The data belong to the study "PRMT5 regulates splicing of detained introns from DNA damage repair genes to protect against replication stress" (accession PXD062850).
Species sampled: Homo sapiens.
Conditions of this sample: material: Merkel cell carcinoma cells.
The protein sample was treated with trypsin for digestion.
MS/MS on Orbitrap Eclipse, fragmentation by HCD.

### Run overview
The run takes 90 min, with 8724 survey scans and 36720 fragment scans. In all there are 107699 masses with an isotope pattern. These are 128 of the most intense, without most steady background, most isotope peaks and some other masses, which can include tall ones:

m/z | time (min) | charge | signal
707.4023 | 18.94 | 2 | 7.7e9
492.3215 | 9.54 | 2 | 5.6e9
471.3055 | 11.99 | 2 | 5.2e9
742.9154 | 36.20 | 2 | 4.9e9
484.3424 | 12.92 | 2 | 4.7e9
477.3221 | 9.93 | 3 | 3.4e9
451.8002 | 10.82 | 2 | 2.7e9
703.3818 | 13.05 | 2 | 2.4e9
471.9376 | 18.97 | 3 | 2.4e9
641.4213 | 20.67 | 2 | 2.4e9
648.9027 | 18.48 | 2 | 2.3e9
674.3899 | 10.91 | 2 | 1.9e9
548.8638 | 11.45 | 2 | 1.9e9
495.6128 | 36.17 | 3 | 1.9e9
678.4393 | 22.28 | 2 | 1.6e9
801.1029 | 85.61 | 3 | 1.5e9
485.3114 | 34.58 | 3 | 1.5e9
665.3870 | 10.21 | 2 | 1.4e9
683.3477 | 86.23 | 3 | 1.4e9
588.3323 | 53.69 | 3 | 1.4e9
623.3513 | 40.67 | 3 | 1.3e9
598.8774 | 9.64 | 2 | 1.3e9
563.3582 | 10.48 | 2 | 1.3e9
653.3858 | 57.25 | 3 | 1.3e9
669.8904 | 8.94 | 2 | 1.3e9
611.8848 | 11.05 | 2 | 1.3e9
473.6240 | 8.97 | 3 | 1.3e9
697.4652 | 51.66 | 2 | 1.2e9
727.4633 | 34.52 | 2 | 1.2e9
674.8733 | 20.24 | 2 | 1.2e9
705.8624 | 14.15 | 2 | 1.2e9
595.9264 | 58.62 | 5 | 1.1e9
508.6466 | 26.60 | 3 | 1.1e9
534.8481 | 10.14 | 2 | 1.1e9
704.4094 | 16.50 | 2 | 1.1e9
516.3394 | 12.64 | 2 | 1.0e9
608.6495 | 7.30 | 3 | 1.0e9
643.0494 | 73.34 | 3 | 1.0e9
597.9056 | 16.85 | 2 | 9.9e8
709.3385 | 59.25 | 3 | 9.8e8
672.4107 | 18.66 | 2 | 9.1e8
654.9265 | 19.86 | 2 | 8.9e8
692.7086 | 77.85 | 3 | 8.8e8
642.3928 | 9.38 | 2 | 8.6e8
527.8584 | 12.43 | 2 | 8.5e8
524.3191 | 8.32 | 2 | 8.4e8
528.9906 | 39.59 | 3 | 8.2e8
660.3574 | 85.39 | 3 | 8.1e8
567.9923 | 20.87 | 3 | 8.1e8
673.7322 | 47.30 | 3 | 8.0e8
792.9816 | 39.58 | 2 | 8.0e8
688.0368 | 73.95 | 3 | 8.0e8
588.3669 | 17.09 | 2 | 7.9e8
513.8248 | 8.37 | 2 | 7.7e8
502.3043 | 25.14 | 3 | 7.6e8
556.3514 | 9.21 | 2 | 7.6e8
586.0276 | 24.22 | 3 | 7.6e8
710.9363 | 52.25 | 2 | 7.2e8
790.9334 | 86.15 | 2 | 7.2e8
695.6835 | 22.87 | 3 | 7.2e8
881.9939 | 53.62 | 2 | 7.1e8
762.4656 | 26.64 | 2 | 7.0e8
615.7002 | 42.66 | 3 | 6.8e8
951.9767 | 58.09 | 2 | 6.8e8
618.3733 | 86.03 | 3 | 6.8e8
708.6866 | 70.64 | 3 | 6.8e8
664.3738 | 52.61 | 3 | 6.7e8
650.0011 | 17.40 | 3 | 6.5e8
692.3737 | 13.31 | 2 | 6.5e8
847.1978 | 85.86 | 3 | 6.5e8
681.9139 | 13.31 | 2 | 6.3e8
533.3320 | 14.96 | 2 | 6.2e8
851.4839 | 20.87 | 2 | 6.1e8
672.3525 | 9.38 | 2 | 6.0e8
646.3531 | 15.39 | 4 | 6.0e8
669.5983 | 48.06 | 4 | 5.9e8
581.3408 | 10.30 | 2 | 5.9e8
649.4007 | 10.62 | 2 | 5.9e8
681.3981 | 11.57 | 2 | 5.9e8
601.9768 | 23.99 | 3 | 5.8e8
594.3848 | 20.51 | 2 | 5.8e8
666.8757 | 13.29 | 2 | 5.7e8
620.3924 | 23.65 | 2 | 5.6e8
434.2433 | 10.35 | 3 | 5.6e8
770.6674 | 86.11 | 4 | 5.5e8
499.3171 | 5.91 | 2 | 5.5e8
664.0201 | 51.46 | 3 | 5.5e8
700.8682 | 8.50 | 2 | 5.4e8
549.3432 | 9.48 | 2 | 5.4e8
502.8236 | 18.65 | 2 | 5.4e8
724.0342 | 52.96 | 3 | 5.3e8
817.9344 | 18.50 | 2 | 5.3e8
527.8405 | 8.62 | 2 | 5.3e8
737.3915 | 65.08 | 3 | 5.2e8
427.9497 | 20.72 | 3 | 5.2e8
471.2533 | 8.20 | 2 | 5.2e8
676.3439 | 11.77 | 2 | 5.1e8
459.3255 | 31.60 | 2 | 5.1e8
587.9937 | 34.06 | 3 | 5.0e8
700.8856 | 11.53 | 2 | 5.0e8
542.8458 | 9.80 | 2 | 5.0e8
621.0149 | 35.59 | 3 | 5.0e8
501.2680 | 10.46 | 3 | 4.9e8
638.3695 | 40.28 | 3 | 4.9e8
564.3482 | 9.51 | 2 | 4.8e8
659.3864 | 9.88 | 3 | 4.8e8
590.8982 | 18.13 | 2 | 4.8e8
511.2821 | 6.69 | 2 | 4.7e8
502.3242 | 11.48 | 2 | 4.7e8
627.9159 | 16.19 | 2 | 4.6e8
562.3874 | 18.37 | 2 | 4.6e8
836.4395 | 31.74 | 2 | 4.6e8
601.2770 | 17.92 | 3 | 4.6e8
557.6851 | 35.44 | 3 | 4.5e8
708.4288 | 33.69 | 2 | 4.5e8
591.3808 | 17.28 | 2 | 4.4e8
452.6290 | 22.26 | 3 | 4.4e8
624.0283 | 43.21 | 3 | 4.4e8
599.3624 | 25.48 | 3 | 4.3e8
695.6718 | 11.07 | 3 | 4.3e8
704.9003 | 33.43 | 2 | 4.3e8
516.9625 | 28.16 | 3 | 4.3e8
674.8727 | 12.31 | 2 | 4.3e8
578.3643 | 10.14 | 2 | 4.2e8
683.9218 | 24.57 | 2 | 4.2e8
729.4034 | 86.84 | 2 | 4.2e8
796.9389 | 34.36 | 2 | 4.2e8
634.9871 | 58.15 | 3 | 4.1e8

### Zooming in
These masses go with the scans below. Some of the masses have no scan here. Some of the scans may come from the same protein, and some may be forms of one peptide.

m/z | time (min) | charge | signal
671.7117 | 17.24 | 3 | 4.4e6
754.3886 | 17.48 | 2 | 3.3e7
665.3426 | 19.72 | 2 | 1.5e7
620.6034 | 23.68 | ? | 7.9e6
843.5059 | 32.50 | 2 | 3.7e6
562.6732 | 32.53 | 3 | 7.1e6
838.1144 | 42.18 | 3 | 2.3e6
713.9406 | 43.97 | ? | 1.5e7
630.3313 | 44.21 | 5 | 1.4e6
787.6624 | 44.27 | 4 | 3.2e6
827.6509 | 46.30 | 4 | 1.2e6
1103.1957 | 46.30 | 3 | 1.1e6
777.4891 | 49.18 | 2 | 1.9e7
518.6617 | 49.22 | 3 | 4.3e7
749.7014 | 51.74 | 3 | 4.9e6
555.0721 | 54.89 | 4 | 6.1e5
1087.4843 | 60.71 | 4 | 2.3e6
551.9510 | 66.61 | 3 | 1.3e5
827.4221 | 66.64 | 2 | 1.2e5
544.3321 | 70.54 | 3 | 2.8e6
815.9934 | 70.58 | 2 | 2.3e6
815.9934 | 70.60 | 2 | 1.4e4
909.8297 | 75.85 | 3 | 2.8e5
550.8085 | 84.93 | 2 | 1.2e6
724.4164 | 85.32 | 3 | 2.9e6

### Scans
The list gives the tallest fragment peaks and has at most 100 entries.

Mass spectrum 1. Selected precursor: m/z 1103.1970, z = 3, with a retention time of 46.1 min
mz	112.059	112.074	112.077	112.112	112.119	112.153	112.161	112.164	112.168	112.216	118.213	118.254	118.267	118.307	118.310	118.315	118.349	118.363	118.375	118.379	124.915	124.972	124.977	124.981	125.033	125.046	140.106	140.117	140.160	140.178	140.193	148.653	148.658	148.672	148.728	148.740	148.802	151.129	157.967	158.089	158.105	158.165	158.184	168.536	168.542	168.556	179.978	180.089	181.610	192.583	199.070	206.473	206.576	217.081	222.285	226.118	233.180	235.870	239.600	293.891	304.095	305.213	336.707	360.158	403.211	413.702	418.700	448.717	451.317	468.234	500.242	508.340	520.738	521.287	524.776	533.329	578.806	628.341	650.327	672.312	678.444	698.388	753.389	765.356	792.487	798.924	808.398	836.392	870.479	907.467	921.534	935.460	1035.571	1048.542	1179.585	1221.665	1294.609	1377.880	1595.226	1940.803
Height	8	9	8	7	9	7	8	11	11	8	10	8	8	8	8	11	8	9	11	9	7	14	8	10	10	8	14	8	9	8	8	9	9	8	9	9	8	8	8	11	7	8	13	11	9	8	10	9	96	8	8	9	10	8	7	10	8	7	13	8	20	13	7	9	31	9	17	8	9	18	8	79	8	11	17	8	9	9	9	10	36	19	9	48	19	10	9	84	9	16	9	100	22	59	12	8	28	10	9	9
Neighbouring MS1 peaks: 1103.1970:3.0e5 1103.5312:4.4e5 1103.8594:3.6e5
Peptide: [TMTpro]-TDEDAVLMDGMTESDTASVNENGLGK[TMTpro]
Certainty: 99%
From: a variant or close relative of RNA-binding protein FXR1 (FXR1, P51114)
Peak assignments: 451.317: y1, 508.340: y2, 678.444: y4, 792.487: y5, 921.534: y6, 1035.571: y7, 1221.665: y9, 521.287: b2, 650.327: b3, 765.356: b4, 836.392: b5, 935.460: b6, 1048.542: b7, 1179.585: b8, 1294.609: b9, 808.398: a5, 907.467: a6, 304.095: internal MDG, 360.158: internal LMD, 305.213: tag ion

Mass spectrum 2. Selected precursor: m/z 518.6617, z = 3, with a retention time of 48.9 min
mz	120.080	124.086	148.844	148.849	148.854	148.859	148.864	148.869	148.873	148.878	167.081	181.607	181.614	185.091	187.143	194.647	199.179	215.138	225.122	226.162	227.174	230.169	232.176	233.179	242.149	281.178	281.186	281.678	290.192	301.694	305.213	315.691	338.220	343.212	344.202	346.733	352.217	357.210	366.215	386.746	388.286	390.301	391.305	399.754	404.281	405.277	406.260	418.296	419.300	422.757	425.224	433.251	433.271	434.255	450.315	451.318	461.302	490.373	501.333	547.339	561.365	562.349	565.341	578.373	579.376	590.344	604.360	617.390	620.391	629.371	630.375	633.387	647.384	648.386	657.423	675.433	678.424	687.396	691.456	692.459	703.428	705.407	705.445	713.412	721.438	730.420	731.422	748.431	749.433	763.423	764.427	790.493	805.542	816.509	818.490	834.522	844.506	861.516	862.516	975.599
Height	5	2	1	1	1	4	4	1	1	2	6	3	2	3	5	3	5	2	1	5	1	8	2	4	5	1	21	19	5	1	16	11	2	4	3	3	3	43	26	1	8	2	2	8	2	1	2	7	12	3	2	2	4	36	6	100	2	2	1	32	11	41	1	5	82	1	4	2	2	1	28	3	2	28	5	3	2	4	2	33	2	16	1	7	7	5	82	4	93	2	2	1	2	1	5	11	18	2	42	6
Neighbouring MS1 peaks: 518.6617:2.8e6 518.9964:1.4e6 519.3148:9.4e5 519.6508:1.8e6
Peptide: [TMTpro]-ELTTLLQK[TMTpro]
Certainty: 99%
From: SUN domain-containing protein 1 (SUN1, O94901)
Peak assignments: 451.318: y1, 226.162: y1^2+, 579.376: y2, 290.192: y2^2+, 692.459: y3, 346.733: y3^2+, 805.542: y4, 434.255: b1, 547.339: b2, 648.386: b3, 749.433: b4, 862.516: b5, 975.599: b6, 561.365: y2-18, 562.349: y2-17, 281.678: y2-17^2+, 675.433: y3-17, 338.220: y3-17^2+, 630.375: b3-18, 731.422: b4-18, 844.506: b5-18, 406.260: a1, 620.391: a3, 721.438: a4, 834.522: a5, 187.143: internal LT-28, 199.179: internal LL-28, 215.138: internal LT, 227.174: internal LL, 242.149: internal LQ, 305.213: tag ion

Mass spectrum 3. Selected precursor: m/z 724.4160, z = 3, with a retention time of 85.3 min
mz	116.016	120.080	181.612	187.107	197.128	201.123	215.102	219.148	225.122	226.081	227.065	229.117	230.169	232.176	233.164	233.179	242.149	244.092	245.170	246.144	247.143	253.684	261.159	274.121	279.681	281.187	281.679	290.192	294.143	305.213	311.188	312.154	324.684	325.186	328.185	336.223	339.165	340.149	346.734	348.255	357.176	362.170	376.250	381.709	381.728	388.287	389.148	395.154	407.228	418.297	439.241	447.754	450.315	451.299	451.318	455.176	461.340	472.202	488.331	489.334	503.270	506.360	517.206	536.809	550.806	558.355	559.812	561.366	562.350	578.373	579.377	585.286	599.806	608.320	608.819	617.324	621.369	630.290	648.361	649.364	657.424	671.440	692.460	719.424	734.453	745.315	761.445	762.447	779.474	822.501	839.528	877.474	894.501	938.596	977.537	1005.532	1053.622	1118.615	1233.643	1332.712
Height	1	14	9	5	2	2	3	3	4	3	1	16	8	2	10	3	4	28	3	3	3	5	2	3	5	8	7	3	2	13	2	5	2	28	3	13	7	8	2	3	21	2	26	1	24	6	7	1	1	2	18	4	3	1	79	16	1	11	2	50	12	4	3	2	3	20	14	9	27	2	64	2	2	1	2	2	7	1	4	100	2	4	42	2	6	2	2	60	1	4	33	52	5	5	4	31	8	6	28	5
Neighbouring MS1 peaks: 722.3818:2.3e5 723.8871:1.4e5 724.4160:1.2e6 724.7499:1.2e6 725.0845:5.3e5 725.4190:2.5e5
Peptide: [TMTpro]-ALC[Carbamidomethyl]IDQLDVFLQK[TMTpro]
Certainty: 99%
From: RNA-binding protein 26 (RBM26, Q5T8P6)
Peak assignments: 451.318: y1, 579.377: y2, 290.192: y2^2+, 692.460: y3, 346.734: y3^2+, 839.528: y4, 938.596: y5, 1053.622: y6, 376.250: b1, 489.334: b2, 649.364: b3, 762.447: b4, 877.474: b5, 1005.532: b6, 1118.615: b7, 1233.643: b8, 1332.712: b9, 561.366: y2-18, 562.350: y2-17, 281.679: y2-17^2+, 822.501: y4-17, 348.255: a1, 461.340: a2, 621.369: a3, 734.453: a4, 977.537: a6, 187.107: internal DV-28, 201.123: internal ID-28, 215.102: internal DV, 219.148: internal VF-28, 229.117: internal ID, 233.164: internal FL-28, 242.149: internal QL, 244.092: internal DQ, 247.143: internal VF, 261.159: internal FL, 274.121: internal LC[Carbamidomethyl], 328.185: internal LDV, 357.176: internal IDQ, 362.170: internal DVF, 389.148: internal C[Carbamidomethyl]ID, 472.202: internal DQLD, 517.206: internal C[Carbamidomethyl]IDQ, 120.080: F immonium, 305.213: tag ion

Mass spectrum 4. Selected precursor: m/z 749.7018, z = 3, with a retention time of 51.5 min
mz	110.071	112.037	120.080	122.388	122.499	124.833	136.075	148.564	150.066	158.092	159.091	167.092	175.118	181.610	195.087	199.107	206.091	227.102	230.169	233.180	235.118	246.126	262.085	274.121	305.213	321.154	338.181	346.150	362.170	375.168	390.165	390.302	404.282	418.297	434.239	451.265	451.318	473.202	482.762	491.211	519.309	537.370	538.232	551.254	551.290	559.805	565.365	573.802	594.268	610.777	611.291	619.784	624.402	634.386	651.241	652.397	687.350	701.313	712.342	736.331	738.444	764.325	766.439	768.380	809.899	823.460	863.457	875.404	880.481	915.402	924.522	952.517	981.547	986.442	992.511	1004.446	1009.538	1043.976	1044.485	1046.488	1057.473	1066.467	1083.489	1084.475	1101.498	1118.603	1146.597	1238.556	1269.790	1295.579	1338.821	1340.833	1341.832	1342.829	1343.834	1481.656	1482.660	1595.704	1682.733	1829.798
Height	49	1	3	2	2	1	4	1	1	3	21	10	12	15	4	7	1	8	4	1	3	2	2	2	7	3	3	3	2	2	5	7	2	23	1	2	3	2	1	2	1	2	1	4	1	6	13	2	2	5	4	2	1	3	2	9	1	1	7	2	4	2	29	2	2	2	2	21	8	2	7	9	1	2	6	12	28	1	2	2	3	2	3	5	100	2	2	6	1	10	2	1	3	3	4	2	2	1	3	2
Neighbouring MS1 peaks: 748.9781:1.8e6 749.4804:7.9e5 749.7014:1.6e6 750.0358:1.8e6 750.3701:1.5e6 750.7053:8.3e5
Peptide: [TMTpro]-IFSNWGHPEYTC[Carbamidomethyl]LYR
Certainty: 99%
From: SUN domain-containing protein 1 (SUN1, O94901)
Peak assignments: 175.118: y1, 338.181: y2, 451.265: y3, 611.291: y4, 712.342: y5, 875.404: y6, 1004.446: y7, 1101.498: y8, 551.254: y8^2+, 1238.556: y9, 619.784: y9^2+, 1295.579: y10, 1481.656: y11, 1595.704: y12, 1682.733: y13, 1829.798: y14, 915.402: y14^2+, 418.297: b1, 565.365: b2, 652.397: b3, 766.439: b4, 952.517: b5, 1009.538: b6, 1146.597: b7, 573.802: b7^2+, 768.380: b10^2+, 158.092: y1-17, 321.154: y2-17, 434.239: y3-17, 594.268: y4-17, 986.442: y7-18, 1083.489: y8-18, 1084.475: y8-17, 610.777: y9-18^2+, 634.386: b3-18, 992.511: b6-17, 809.899: b11-18^2+, 390.302: a1, 537.370: a2, 624.402: a3, 738.444: a4, 924.522: a5, 981.547: a6, 1118.603: a7, 167.092: internal GH-28, 195.087: internal GH, 199.107: internal PE-28, 227.102: internal PE, 235.118: internal HP, 246.126: internal C[Carbamidomethyl]L-28, 262.085: internal TC[Carbamidomethyl], 274.121: internal C[Carbamidomethyl]L, 375.168: internal TC[Carbamidomethyl]L, 390.165: internal PEY, 491.211: internal PEYT, 538.232: internal YTC[Carbamidomethyl]L, 651.241: internal PEYTC[Carbamidomethyl], 764.325: internal PEYTC[Carbamidomethyl]L, 110.071: H immonium, 120.080: F immonium, 136.075: Y immonium, 159.091: W immonium, 305.213: tag ion, 1482.660: y11 isotope

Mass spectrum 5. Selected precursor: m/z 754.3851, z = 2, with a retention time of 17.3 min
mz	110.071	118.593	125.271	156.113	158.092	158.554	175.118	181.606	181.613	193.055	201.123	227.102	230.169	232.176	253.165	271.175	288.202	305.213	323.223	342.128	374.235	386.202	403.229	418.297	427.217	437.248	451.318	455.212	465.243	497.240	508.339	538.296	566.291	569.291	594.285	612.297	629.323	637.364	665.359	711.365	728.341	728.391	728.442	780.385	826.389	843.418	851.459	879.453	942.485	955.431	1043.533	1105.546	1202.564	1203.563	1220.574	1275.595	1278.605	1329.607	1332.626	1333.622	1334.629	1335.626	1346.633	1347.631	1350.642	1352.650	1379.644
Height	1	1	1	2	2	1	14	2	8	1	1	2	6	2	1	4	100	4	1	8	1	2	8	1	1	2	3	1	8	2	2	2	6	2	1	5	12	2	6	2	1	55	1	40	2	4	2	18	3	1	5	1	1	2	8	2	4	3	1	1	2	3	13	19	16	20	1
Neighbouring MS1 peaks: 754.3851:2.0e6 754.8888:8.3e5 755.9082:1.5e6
Peptide: [TMTpro]-C[Carbamidomethyl]TVDVPEDLR
Certainty: 90%
From: RNA-binding protein FXR1 (FXR1, P51114)
Peak assignments: 175.118: y1, 288.202: y2, 403.229: y3, 629.323: y5, 728.391: y6, 843.418: y7, 942.485: y8, 1043.533: y9, 465.243: b1, 566.291: b2, 665.359: b3, 780.385: b4, 879.453: b5, 1105.546: b7, 1220.574: b8, 158.092: y1-17, 271.175: y2-17, 386.202: y3-17, 612.297: y5-17, 711.365: y6-17, 826.389: y7-17, 1202.564: b8-18, 437.248: a1, 538.296: a2, 637.364: a3, 851.459: a5, 201.123: internal TV, 227.102: internal PE, 342.128: internal PED, 455.212: internal PEDL, 305.213: tag ion

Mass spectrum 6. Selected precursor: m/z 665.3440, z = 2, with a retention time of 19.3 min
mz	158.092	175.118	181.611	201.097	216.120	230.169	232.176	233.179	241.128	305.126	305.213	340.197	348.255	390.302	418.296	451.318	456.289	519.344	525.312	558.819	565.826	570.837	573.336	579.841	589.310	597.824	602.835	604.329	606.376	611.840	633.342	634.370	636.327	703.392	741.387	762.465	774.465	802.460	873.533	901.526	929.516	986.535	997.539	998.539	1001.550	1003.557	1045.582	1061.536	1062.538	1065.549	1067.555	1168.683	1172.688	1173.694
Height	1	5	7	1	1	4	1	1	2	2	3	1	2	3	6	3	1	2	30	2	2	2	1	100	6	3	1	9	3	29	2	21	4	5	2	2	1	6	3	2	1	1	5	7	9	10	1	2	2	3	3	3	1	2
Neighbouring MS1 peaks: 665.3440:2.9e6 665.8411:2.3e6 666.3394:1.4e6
Peptide: none found

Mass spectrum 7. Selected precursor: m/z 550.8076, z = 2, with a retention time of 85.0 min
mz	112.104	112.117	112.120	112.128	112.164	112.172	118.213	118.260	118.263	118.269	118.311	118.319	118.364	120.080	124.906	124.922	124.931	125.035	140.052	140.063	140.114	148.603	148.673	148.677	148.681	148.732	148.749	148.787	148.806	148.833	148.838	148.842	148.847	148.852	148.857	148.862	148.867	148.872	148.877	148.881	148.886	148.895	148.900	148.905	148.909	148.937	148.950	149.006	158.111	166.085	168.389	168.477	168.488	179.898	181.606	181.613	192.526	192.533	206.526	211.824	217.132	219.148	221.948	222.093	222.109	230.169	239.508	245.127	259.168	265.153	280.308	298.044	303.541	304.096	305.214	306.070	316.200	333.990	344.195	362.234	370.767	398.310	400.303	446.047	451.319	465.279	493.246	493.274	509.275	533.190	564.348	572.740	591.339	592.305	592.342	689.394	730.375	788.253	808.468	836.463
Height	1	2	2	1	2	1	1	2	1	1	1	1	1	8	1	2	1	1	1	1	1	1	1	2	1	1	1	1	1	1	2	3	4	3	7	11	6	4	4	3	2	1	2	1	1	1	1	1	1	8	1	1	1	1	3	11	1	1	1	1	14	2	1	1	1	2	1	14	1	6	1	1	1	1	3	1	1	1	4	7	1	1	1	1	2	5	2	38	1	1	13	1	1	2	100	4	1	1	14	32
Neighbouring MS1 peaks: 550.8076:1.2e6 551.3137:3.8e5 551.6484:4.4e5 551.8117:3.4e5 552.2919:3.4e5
Peptide: [TMTpro]-GMVPFVF
Certainty: 95%
From: RNA-binding protein FXR1 (FXR1, P51114) (or a close relative)
Peak assignments: 166.085: y1, 265.153: y2, 509.275: y4, 362.234: b1, 493.274: b2, 592.342: b3, 689.394: b4, 836.463: b5, 465.279: a2, 564.348: a3, 808.468: a5, 217.132: internal PF-28, 245.127: internal PF, 344.195: internal VPF, 120.080: F immonium, 305.214: tag ion

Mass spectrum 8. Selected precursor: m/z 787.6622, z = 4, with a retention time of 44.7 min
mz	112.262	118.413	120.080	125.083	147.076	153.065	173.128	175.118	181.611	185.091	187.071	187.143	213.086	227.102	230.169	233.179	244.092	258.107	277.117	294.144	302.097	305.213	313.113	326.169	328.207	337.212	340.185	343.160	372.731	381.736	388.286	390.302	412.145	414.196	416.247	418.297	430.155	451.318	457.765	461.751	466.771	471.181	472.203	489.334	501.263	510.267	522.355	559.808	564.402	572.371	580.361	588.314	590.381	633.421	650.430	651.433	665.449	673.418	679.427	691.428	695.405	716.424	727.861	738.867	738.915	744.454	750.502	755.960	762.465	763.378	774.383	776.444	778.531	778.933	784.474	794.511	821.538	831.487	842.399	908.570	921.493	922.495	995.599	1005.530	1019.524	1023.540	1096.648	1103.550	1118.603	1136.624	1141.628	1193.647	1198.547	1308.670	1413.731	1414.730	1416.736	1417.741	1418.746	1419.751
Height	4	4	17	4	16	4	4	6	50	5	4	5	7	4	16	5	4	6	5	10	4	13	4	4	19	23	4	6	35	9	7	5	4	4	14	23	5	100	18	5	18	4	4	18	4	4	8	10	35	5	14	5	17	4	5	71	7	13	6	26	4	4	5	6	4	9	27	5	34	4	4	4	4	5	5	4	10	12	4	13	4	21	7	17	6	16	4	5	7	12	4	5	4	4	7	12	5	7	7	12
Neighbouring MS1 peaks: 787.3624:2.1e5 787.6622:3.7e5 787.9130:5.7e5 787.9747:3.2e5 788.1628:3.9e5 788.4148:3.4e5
Peptide: [TMTpro]-LATTAC[Carbamidomethyl]TLGDGEAVGADSGTSSAVSLK[TMTpro]
Certainty: 99%
From: SUN domain-containing protein 1 (SUN1, O94901)
Peak assignments: 451.318: y1, 564.402: y2, 651.433: y3, 750.502: y4, 821.538: y5, 908.570: y6, 995.599: y7, 1096.648: y8, 418.297: b1, 489.334: b2, 590.381: b3, 691.428: b4, 762.465: b5, 922.495: b6, 1023.540: b7, 1136.624: b8, 1193.647: b9, 1308.670: b10, 633.421: y3-18, 572.371: b3-18, 673.418: b4-18, 744.454: b5-18, 1005.530: b7-18, 390.302: a1, 187.071: internal GE, 244.092: internal GAD, 258.107: internal GEA, 302.097: internal DGE, 343.160: internal LGDG, 305.213: tag ion

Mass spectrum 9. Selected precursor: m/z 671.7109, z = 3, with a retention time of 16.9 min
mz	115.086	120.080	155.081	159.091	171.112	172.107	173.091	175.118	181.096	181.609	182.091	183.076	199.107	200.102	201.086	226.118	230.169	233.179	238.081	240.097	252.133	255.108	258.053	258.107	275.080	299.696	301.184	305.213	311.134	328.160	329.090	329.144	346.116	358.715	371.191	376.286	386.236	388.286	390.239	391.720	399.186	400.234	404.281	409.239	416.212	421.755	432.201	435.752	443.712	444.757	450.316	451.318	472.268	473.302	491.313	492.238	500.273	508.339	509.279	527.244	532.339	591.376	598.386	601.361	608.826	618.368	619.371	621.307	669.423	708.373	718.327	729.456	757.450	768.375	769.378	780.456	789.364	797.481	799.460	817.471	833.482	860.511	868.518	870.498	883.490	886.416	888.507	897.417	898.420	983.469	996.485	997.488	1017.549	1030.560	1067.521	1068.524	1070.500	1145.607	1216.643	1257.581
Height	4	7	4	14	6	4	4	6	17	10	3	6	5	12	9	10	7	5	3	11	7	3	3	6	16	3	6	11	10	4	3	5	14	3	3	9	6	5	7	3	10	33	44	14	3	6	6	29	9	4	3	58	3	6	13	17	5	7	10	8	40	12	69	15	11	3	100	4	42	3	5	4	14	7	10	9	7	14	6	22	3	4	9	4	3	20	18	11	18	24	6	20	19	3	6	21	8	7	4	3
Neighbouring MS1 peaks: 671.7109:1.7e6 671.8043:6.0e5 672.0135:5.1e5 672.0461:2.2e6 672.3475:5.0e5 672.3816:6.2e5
Peptide: [TMTpro]-VSQPTAEQAQAFK[TMTpro]
Certainty: 99%
From: Serine/threonine-protein kinase A-Raf (ARAF, P10398)
Peak assignments: 451.318: y1, 598.386: y2, 299.696: y2^2+, 669.423: y3, 797.481: y4, 868.518: y5, 404.281: b1, 491.313: b2, 619.371: b3, 817.471: b5, 888.507: b6, 1017.549: b7, 1145.607: b8, 1216.643: b9, 780.456: y4-17, 473.302: b2-18, 601.361: b3-18, 799.460: b5-18, 870.498: b6-18, 376.286: a1, 591.376: a3, 860.511: a6, 155.081: internal TA-18, 171.112: internal PT-28, 172.107: internal QA-28, 173.091: internal TA, 181.096: internal PT-18, 183.076: internal AE-18, 199.107: internal PT, 200.102: internal QA, 201.086: internal AE, 226.118: internal QP, 240.097: internal EQ-18, 258.107: internal EQ, 311.134: internal AEQ-18, 328.160: internal QAQ, 329.144: internal AEQ, 399.186: internal PTAE, 527.244: internal PTAEQ, 120.080: F immonium, 305.213: tag ion

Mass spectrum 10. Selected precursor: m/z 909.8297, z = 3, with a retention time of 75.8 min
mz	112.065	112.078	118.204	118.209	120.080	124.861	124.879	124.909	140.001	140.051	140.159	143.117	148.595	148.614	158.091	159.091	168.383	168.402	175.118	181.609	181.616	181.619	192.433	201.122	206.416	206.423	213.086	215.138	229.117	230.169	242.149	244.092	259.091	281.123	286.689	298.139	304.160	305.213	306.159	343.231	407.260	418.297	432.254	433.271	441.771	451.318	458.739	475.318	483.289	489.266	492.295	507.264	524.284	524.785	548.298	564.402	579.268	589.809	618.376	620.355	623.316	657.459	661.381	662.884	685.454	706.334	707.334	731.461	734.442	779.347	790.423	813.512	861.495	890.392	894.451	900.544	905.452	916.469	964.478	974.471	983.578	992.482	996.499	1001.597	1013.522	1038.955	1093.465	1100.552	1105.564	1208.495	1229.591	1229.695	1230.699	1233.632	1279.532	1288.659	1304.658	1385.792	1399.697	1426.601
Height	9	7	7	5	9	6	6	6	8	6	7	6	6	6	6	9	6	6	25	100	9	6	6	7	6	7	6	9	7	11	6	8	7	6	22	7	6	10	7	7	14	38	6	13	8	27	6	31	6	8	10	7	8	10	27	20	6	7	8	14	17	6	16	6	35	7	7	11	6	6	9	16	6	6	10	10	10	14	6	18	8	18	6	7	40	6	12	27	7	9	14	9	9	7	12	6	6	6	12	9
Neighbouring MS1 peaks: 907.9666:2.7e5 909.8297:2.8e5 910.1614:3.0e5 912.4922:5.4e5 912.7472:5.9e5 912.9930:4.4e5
Peptide: [TMTpro]-IGPLQSTLDVGLESPPLSVSEER
Certainty: 99%
From: Ubiquitin-protein ligase E3C (UBE3C, Q15386)
Peak assignments: 175.118: y1, 304.160: y2, 706.334: y6, 916.469: y8, 458.739: y8^2+, 1013.522: y9, 507.264: y9^2+, 1100.552: y10, 1229.591: y11, 1399.697: y13, 418.297: b1, 475.318: b2, 685.454: b4, 813.512: b5, 900.544: b6, 1001.597: b7, 1229.695: b9, 1385.792: b11, 158.091: y1-17, 996.499: y9-17, 983.578: b7-18, 657.459: a4, 305.213: tag ion, 1230.699: b9 isotope

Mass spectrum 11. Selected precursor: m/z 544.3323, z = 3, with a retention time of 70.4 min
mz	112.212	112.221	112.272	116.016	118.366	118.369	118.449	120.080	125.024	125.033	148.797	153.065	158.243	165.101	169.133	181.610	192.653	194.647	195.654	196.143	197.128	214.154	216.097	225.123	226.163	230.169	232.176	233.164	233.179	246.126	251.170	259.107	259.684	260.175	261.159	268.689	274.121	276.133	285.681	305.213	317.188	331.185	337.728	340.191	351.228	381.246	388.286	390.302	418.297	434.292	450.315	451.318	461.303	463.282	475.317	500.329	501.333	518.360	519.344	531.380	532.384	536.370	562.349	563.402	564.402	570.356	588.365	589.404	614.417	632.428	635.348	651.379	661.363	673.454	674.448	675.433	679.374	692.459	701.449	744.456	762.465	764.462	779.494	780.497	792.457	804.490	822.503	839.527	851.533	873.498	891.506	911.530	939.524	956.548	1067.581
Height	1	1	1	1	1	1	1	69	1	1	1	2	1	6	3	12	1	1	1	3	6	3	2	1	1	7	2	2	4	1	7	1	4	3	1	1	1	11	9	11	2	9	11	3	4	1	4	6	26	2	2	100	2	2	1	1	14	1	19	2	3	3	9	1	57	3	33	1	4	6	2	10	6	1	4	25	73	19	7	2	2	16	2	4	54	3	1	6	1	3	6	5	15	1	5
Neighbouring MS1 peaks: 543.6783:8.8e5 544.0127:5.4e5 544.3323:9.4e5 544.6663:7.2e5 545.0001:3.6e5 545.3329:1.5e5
Peptide: [TMTpro]-LTC[Carbamidomethyl]LFQIK[TMTpro]
Certainty: 99%
From: Ubiquitin-protein ligase E3C (UBE3C, Q15386)
Peak assignments: 451.318: y1, 226.163: y1^2+, 564.402: y2, 692.459: y3, 839.527: y4, 418.297: b1, 519.344: b2, 679.374: b3, 792.457: b4, 939.524: b5, 1067.581: b6, 434.292: y1-17, 674.448: y3-18, 675.433: y3-17, 822.503: y4-17, 501.333: b2-18, 661.363: b3-18, 390.302: a1, 651.379: a3, 764.462: a4, 911.530: a5, 233.164: internal LF-28, 246.126: internal C[Carbamidomethyl]L-28, 261.159: internal LF, 274.121: internal C[Carbamidomethyl]L, 276.133: internal FQ, 120.080: F immonium, 305.213: tag ion

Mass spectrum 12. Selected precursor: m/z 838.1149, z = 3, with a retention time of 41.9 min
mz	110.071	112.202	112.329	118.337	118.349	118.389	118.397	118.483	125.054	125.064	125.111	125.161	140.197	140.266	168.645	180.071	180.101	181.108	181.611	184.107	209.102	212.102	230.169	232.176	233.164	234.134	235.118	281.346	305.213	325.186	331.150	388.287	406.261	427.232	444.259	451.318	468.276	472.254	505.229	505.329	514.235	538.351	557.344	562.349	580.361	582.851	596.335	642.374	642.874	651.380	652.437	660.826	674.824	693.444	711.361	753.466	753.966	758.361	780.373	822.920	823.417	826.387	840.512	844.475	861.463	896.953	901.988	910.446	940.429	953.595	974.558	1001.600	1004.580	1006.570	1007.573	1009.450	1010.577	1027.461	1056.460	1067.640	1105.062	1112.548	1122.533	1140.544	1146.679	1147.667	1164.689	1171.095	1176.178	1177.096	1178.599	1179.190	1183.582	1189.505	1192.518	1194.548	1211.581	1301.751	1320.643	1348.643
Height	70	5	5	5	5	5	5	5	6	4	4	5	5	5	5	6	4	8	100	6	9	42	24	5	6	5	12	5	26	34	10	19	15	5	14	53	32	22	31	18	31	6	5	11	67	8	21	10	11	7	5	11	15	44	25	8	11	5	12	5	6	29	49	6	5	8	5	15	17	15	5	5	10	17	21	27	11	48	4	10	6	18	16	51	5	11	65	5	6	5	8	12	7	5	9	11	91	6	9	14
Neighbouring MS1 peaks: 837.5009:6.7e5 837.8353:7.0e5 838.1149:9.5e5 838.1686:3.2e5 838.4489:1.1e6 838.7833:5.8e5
Peptide: [TMTpro]-YQDDNSLAHPNLFIEK[TMTpro]
Certainty: 99%
From: Serine/Arginine-related protein 53 (RSRC1, Q96IZ7)
Peak assignments: 451.318: y1, 580.361: y2, 693.444: y3, 840.512: y4, 953.595: y5, 1067.640: y6, 1164.689: y7, 582.851: y7^2+, 1301.751: y8, 651.380: y8^2+, 468.276: b1, 596.335: b2, 711.361: b3, 826.387: b4, 940.429: b5, 1027.461: b6, 1140.544: b7, 1211.581: b8, 1348.643: b9, 674.824: b9^2+, 780.373: b11^2+, 910.446: b13^2+, 562.349: y2-18, 1146.679: y7-18, 1147.667: y7-17, 642.374: y8-18^2+, 1009.450: b6-18, 1122.533: b7-18, 1194.548: b8-17, 1112.548: a7, 1183.582: a8, 1320.643: a9, 181.108: internal AH-28, 184.107: internal PN-28, 209.102: internal AH, 212.102: internal PN, 235.118: internal HP, 325.186: internal PNL, 472.254: internal PNLF, 110.071: H immonium, 305.213: tag ion, 642.874: y8-18^2+ isotope

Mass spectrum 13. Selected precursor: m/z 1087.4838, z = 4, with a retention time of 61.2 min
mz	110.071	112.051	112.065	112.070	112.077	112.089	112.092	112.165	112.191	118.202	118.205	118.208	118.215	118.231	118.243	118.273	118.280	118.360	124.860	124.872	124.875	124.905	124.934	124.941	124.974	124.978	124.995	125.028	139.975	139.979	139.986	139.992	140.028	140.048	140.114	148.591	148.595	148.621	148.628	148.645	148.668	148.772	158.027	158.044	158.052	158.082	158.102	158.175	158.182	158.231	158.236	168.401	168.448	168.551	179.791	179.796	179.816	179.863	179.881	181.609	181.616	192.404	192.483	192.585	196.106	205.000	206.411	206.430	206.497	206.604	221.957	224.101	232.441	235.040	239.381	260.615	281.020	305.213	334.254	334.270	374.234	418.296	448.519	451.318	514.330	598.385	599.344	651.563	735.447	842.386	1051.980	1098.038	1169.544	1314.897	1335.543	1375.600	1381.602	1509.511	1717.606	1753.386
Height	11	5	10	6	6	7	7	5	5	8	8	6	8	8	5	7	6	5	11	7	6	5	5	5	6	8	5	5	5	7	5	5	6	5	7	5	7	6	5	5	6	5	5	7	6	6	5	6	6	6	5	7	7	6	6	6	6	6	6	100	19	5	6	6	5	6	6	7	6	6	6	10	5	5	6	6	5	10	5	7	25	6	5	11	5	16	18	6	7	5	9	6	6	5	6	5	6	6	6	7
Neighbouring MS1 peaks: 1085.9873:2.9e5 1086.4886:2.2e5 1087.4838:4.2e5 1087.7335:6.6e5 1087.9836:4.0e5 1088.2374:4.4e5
Peptide: no reliable match

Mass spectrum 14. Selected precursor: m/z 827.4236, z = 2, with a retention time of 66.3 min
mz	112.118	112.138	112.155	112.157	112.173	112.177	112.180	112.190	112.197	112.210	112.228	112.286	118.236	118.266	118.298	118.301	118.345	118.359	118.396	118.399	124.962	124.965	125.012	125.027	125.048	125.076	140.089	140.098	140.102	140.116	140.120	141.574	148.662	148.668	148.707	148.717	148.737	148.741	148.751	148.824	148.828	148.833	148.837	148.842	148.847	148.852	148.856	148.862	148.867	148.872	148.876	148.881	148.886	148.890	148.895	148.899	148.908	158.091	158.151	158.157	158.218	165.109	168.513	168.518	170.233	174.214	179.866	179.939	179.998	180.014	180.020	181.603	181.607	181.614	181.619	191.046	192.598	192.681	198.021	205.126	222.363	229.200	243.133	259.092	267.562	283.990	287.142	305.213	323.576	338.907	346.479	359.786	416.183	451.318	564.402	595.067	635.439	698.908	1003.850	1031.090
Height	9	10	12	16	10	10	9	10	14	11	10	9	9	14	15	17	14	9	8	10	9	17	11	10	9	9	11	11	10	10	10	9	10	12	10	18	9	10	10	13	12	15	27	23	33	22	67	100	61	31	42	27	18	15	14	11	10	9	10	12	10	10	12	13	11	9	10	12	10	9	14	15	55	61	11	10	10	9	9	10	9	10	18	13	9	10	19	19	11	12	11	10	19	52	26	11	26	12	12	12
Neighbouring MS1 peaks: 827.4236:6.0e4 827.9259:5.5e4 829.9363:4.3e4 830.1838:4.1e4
Peptide: [Acetyl]-MLEEDMEVAIK[TMTpro]
Certainty: 90%
From: Ras-related protein Rab-23 (RAB23, Q9ULC3)
Peak assignments: 451.318: y1, 564.402: y2, 635.439: y3, 287.142: b2, 416.183: b3, 305.213: tag ion

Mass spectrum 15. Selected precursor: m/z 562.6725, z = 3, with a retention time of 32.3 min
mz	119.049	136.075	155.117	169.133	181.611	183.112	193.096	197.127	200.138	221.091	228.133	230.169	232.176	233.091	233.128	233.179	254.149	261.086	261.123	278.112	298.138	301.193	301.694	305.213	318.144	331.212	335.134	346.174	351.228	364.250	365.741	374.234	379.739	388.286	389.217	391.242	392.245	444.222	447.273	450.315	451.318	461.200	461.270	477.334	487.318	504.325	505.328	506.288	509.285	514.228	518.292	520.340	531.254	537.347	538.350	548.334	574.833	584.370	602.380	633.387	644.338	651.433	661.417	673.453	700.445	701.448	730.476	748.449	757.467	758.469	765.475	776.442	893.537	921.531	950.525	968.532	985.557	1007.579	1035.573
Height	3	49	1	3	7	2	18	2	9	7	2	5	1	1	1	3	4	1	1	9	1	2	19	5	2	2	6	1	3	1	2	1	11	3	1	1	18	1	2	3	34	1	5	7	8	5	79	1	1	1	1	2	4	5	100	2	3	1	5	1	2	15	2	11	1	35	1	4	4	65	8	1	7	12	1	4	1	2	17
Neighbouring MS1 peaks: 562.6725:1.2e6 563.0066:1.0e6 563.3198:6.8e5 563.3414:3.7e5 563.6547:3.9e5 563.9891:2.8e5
Peptide: [TMTpro]-SLPVGYNISK[TMTpro]
Certainty: 99%
From: DNA-directed RNA polymerase III subunit RPC3 (POLR3C, Q9BUI4)
Peak assignments: 451.318: y1, 538.350: y2, 651.433: y3, 765.475: y4, 985.557: y6, 392.245: b1, 505.328: b2, 602.380: b3, 701.448: b4, 758.469: b5, 921.531: b6, 1035.573: b7, 520.340: y2-18, 748.449: y4-17, 374.234: y4-18^2+, 968.532: y6-17, 487.318: b2-18, 584.370: b3-18, 364.250: a1, 477.334: a2, 673.453: a4, 730.476: a5, 893.537: a6, 1007.579: a7, 169.133: internal PV-28, 193.096: internal GY-28, 197.127: internal PV, 200.138: internal NI-28, 221.091: internal GY, 228.133: internal NI, 254.149: internal PVG, 278.112: internal YN, 335.134: internal GYN, 531.254: internal PVGYN, 644.338: internal PVGYNI, 136.075: Y immonium, 305.213: tag ion

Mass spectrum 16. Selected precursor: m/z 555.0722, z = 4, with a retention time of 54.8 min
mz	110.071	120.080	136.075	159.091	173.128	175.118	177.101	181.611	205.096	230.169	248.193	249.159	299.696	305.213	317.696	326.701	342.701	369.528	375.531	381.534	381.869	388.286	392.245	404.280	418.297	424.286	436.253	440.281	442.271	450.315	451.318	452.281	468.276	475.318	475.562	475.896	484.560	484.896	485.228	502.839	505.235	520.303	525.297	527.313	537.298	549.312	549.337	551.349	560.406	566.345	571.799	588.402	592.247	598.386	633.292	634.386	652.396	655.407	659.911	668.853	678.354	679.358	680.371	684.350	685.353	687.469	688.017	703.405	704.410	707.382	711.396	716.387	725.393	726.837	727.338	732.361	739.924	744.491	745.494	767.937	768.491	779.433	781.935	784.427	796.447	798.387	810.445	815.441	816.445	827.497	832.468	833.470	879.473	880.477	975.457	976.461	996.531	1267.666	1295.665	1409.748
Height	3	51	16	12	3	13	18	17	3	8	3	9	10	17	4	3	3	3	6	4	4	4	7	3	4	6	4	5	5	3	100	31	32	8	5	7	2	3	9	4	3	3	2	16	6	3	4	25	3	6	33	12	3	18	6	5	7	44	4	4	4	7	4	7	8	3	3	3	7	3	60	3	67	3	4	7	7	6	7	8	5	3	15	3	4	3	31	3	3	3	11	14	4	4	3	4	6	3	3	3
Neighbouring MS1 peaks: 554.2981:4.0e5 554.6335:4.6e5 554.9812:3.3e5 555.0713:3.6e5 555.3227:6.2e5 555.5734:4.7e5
Peptide: [TMTpro]-FVTSC[Carbamidomethyl]SRPPLLGFK[TMTpro]
Certainty: 99%
From: Ubiquitin-protein ligase E3C (UBE3C, Q15386)
Peak assignments: 451.318: y1, 598.386: y2, 299.696: y2^2+, 655.407: y3, 768.491: y4, 659.911: y9^2+, 739.924: y10^2+, 452.281: b1, 551.349: b2, 652.396: b3, 571.799: b7^2+, 668.853: b9^2+, 725.393: b10^2+, 781.935: b11^2+, 810.445: b12^2+, 634.386: b3-18, 716.387: b10-18^2+, 424.286: a1, 177.101: internal GF-28, 205.096: internal GF, 120.080: F immonium, 305.213: tag ion

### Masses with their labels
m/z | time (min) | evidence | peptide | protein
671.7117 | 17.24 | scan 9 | [TMTpro]-VSQPTAEQAQAFK[TMTpro] | ARAF
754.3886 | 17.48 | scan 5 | [TMTpro]-C[Carbamidomethyl]TVDVPEDLR | FXR1
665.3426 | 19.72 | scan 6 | unlabelled | -
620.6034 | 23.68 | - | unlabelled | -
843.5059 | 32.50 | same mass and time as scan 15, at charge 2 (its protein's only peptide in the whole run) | [TMTpro]-SLPVGYNISK[TMTpro] | POLR3C (rests on one peptide)
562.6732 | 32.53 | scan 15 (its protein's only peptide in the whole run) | [TMTpro]-SLPVGYNISK[TMTpro] | POLR3C (rests on one peptide)
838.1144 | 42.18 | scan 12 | [TMTpro]-YQDDNSLAHPNLFIEK[TMTpro] | RSRC1
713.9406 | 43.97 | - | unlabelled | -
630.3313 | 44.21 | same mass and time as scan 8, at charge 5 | [TMTpro]-LATTAC[Carbamidomethyl]TLGDGEAVGADSGTSSAVSLK[TMTpro] | SUN1
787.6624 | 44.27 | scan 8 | [TMTpro]-LATTAC[Carbamidomethyl]TLGDGEAVGADSGTSSAVSLK[TMTpro] | SUN1
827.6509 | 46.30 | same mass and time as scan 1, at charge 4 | [TMTpro]-TDEDAVLMDGMTESDTASVNENGLGK[TMTpro] | a variant or close relative of FXR1
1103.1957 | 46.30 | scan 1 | [TMTpro]-TDEDAVLMDGMTESDTASVNENGLGK[TMTpro] | a variant or close relative of FXR1
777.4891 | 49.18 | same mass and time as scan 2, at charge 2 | [TMTpro]-ELTTLLQK[TMTpro] | SUN1
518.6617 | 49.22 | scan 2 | [TMTpro]-ELTTLLQK[TMTpro] | SUN1
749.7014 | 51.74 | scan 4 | [TMTpro]-IFSNWGHPEYTC[Carbamidomethyl]LYR | SUN1
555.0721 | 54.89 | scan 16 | [TMTpro]-FVTSC[Carbamidomethyl]SRPPLLGFK[TMTpro] | UBE3C
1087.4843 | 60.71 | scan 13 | unlabelled | -
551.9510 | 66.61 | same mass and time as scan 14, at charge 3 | [Acetyl]-MLEEDMEVAIK[TMTpro] | RAB23
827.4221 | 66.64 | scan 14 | [Acetyl]-MLEEDMEVAIK[TMTpro] | RAB23
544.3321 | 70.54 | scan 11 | [TMTpro]-LTC[Carbamidomethyl]LFQIK[TMTpro] | UBE3C
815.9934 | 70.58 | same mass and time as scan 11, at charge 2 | [TMTpro]-LTC[Carbamidomethyl]LFQIK[TMTpro] | UBE3C
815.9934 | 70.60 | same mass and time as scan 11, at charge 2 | [TMTpro]-LTC[Carbamidomethyl]LFQIK[TMTpro] | UBE3C
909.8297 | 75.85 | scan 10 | [TMTpro]-IGPLQSTLDVGLESPPLSVSEER | UBE3C
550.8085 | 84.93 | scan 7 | [TMTpro]-GMVPFVF | FXR1 (or a close relative)
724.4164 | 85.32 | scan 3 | [TMTpro]-ALC[Carbamidomethyl]IDQLDVFLQK[TMTpro] | RBM26

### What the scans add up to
- Scans 1, 5 and 7: 3 peptides of RNA-binding protein FXR1 (FXR1, P51114) or of its close relatives.
- Scans 2, 4 and 8: 3 peptides of SUN domain-containing protein 1 (SUN1, O94901). These scans cover residues 58-84, 385-392 and 762-776 of its 785 residues.
- Scans 10, 11 and 16: 3 peptides of Ubiquitin-protein ligase E3C (UBE3C, Q15386). These scans cover residues 138-145, 659-681 and 1014-1027 of its 1083 residues.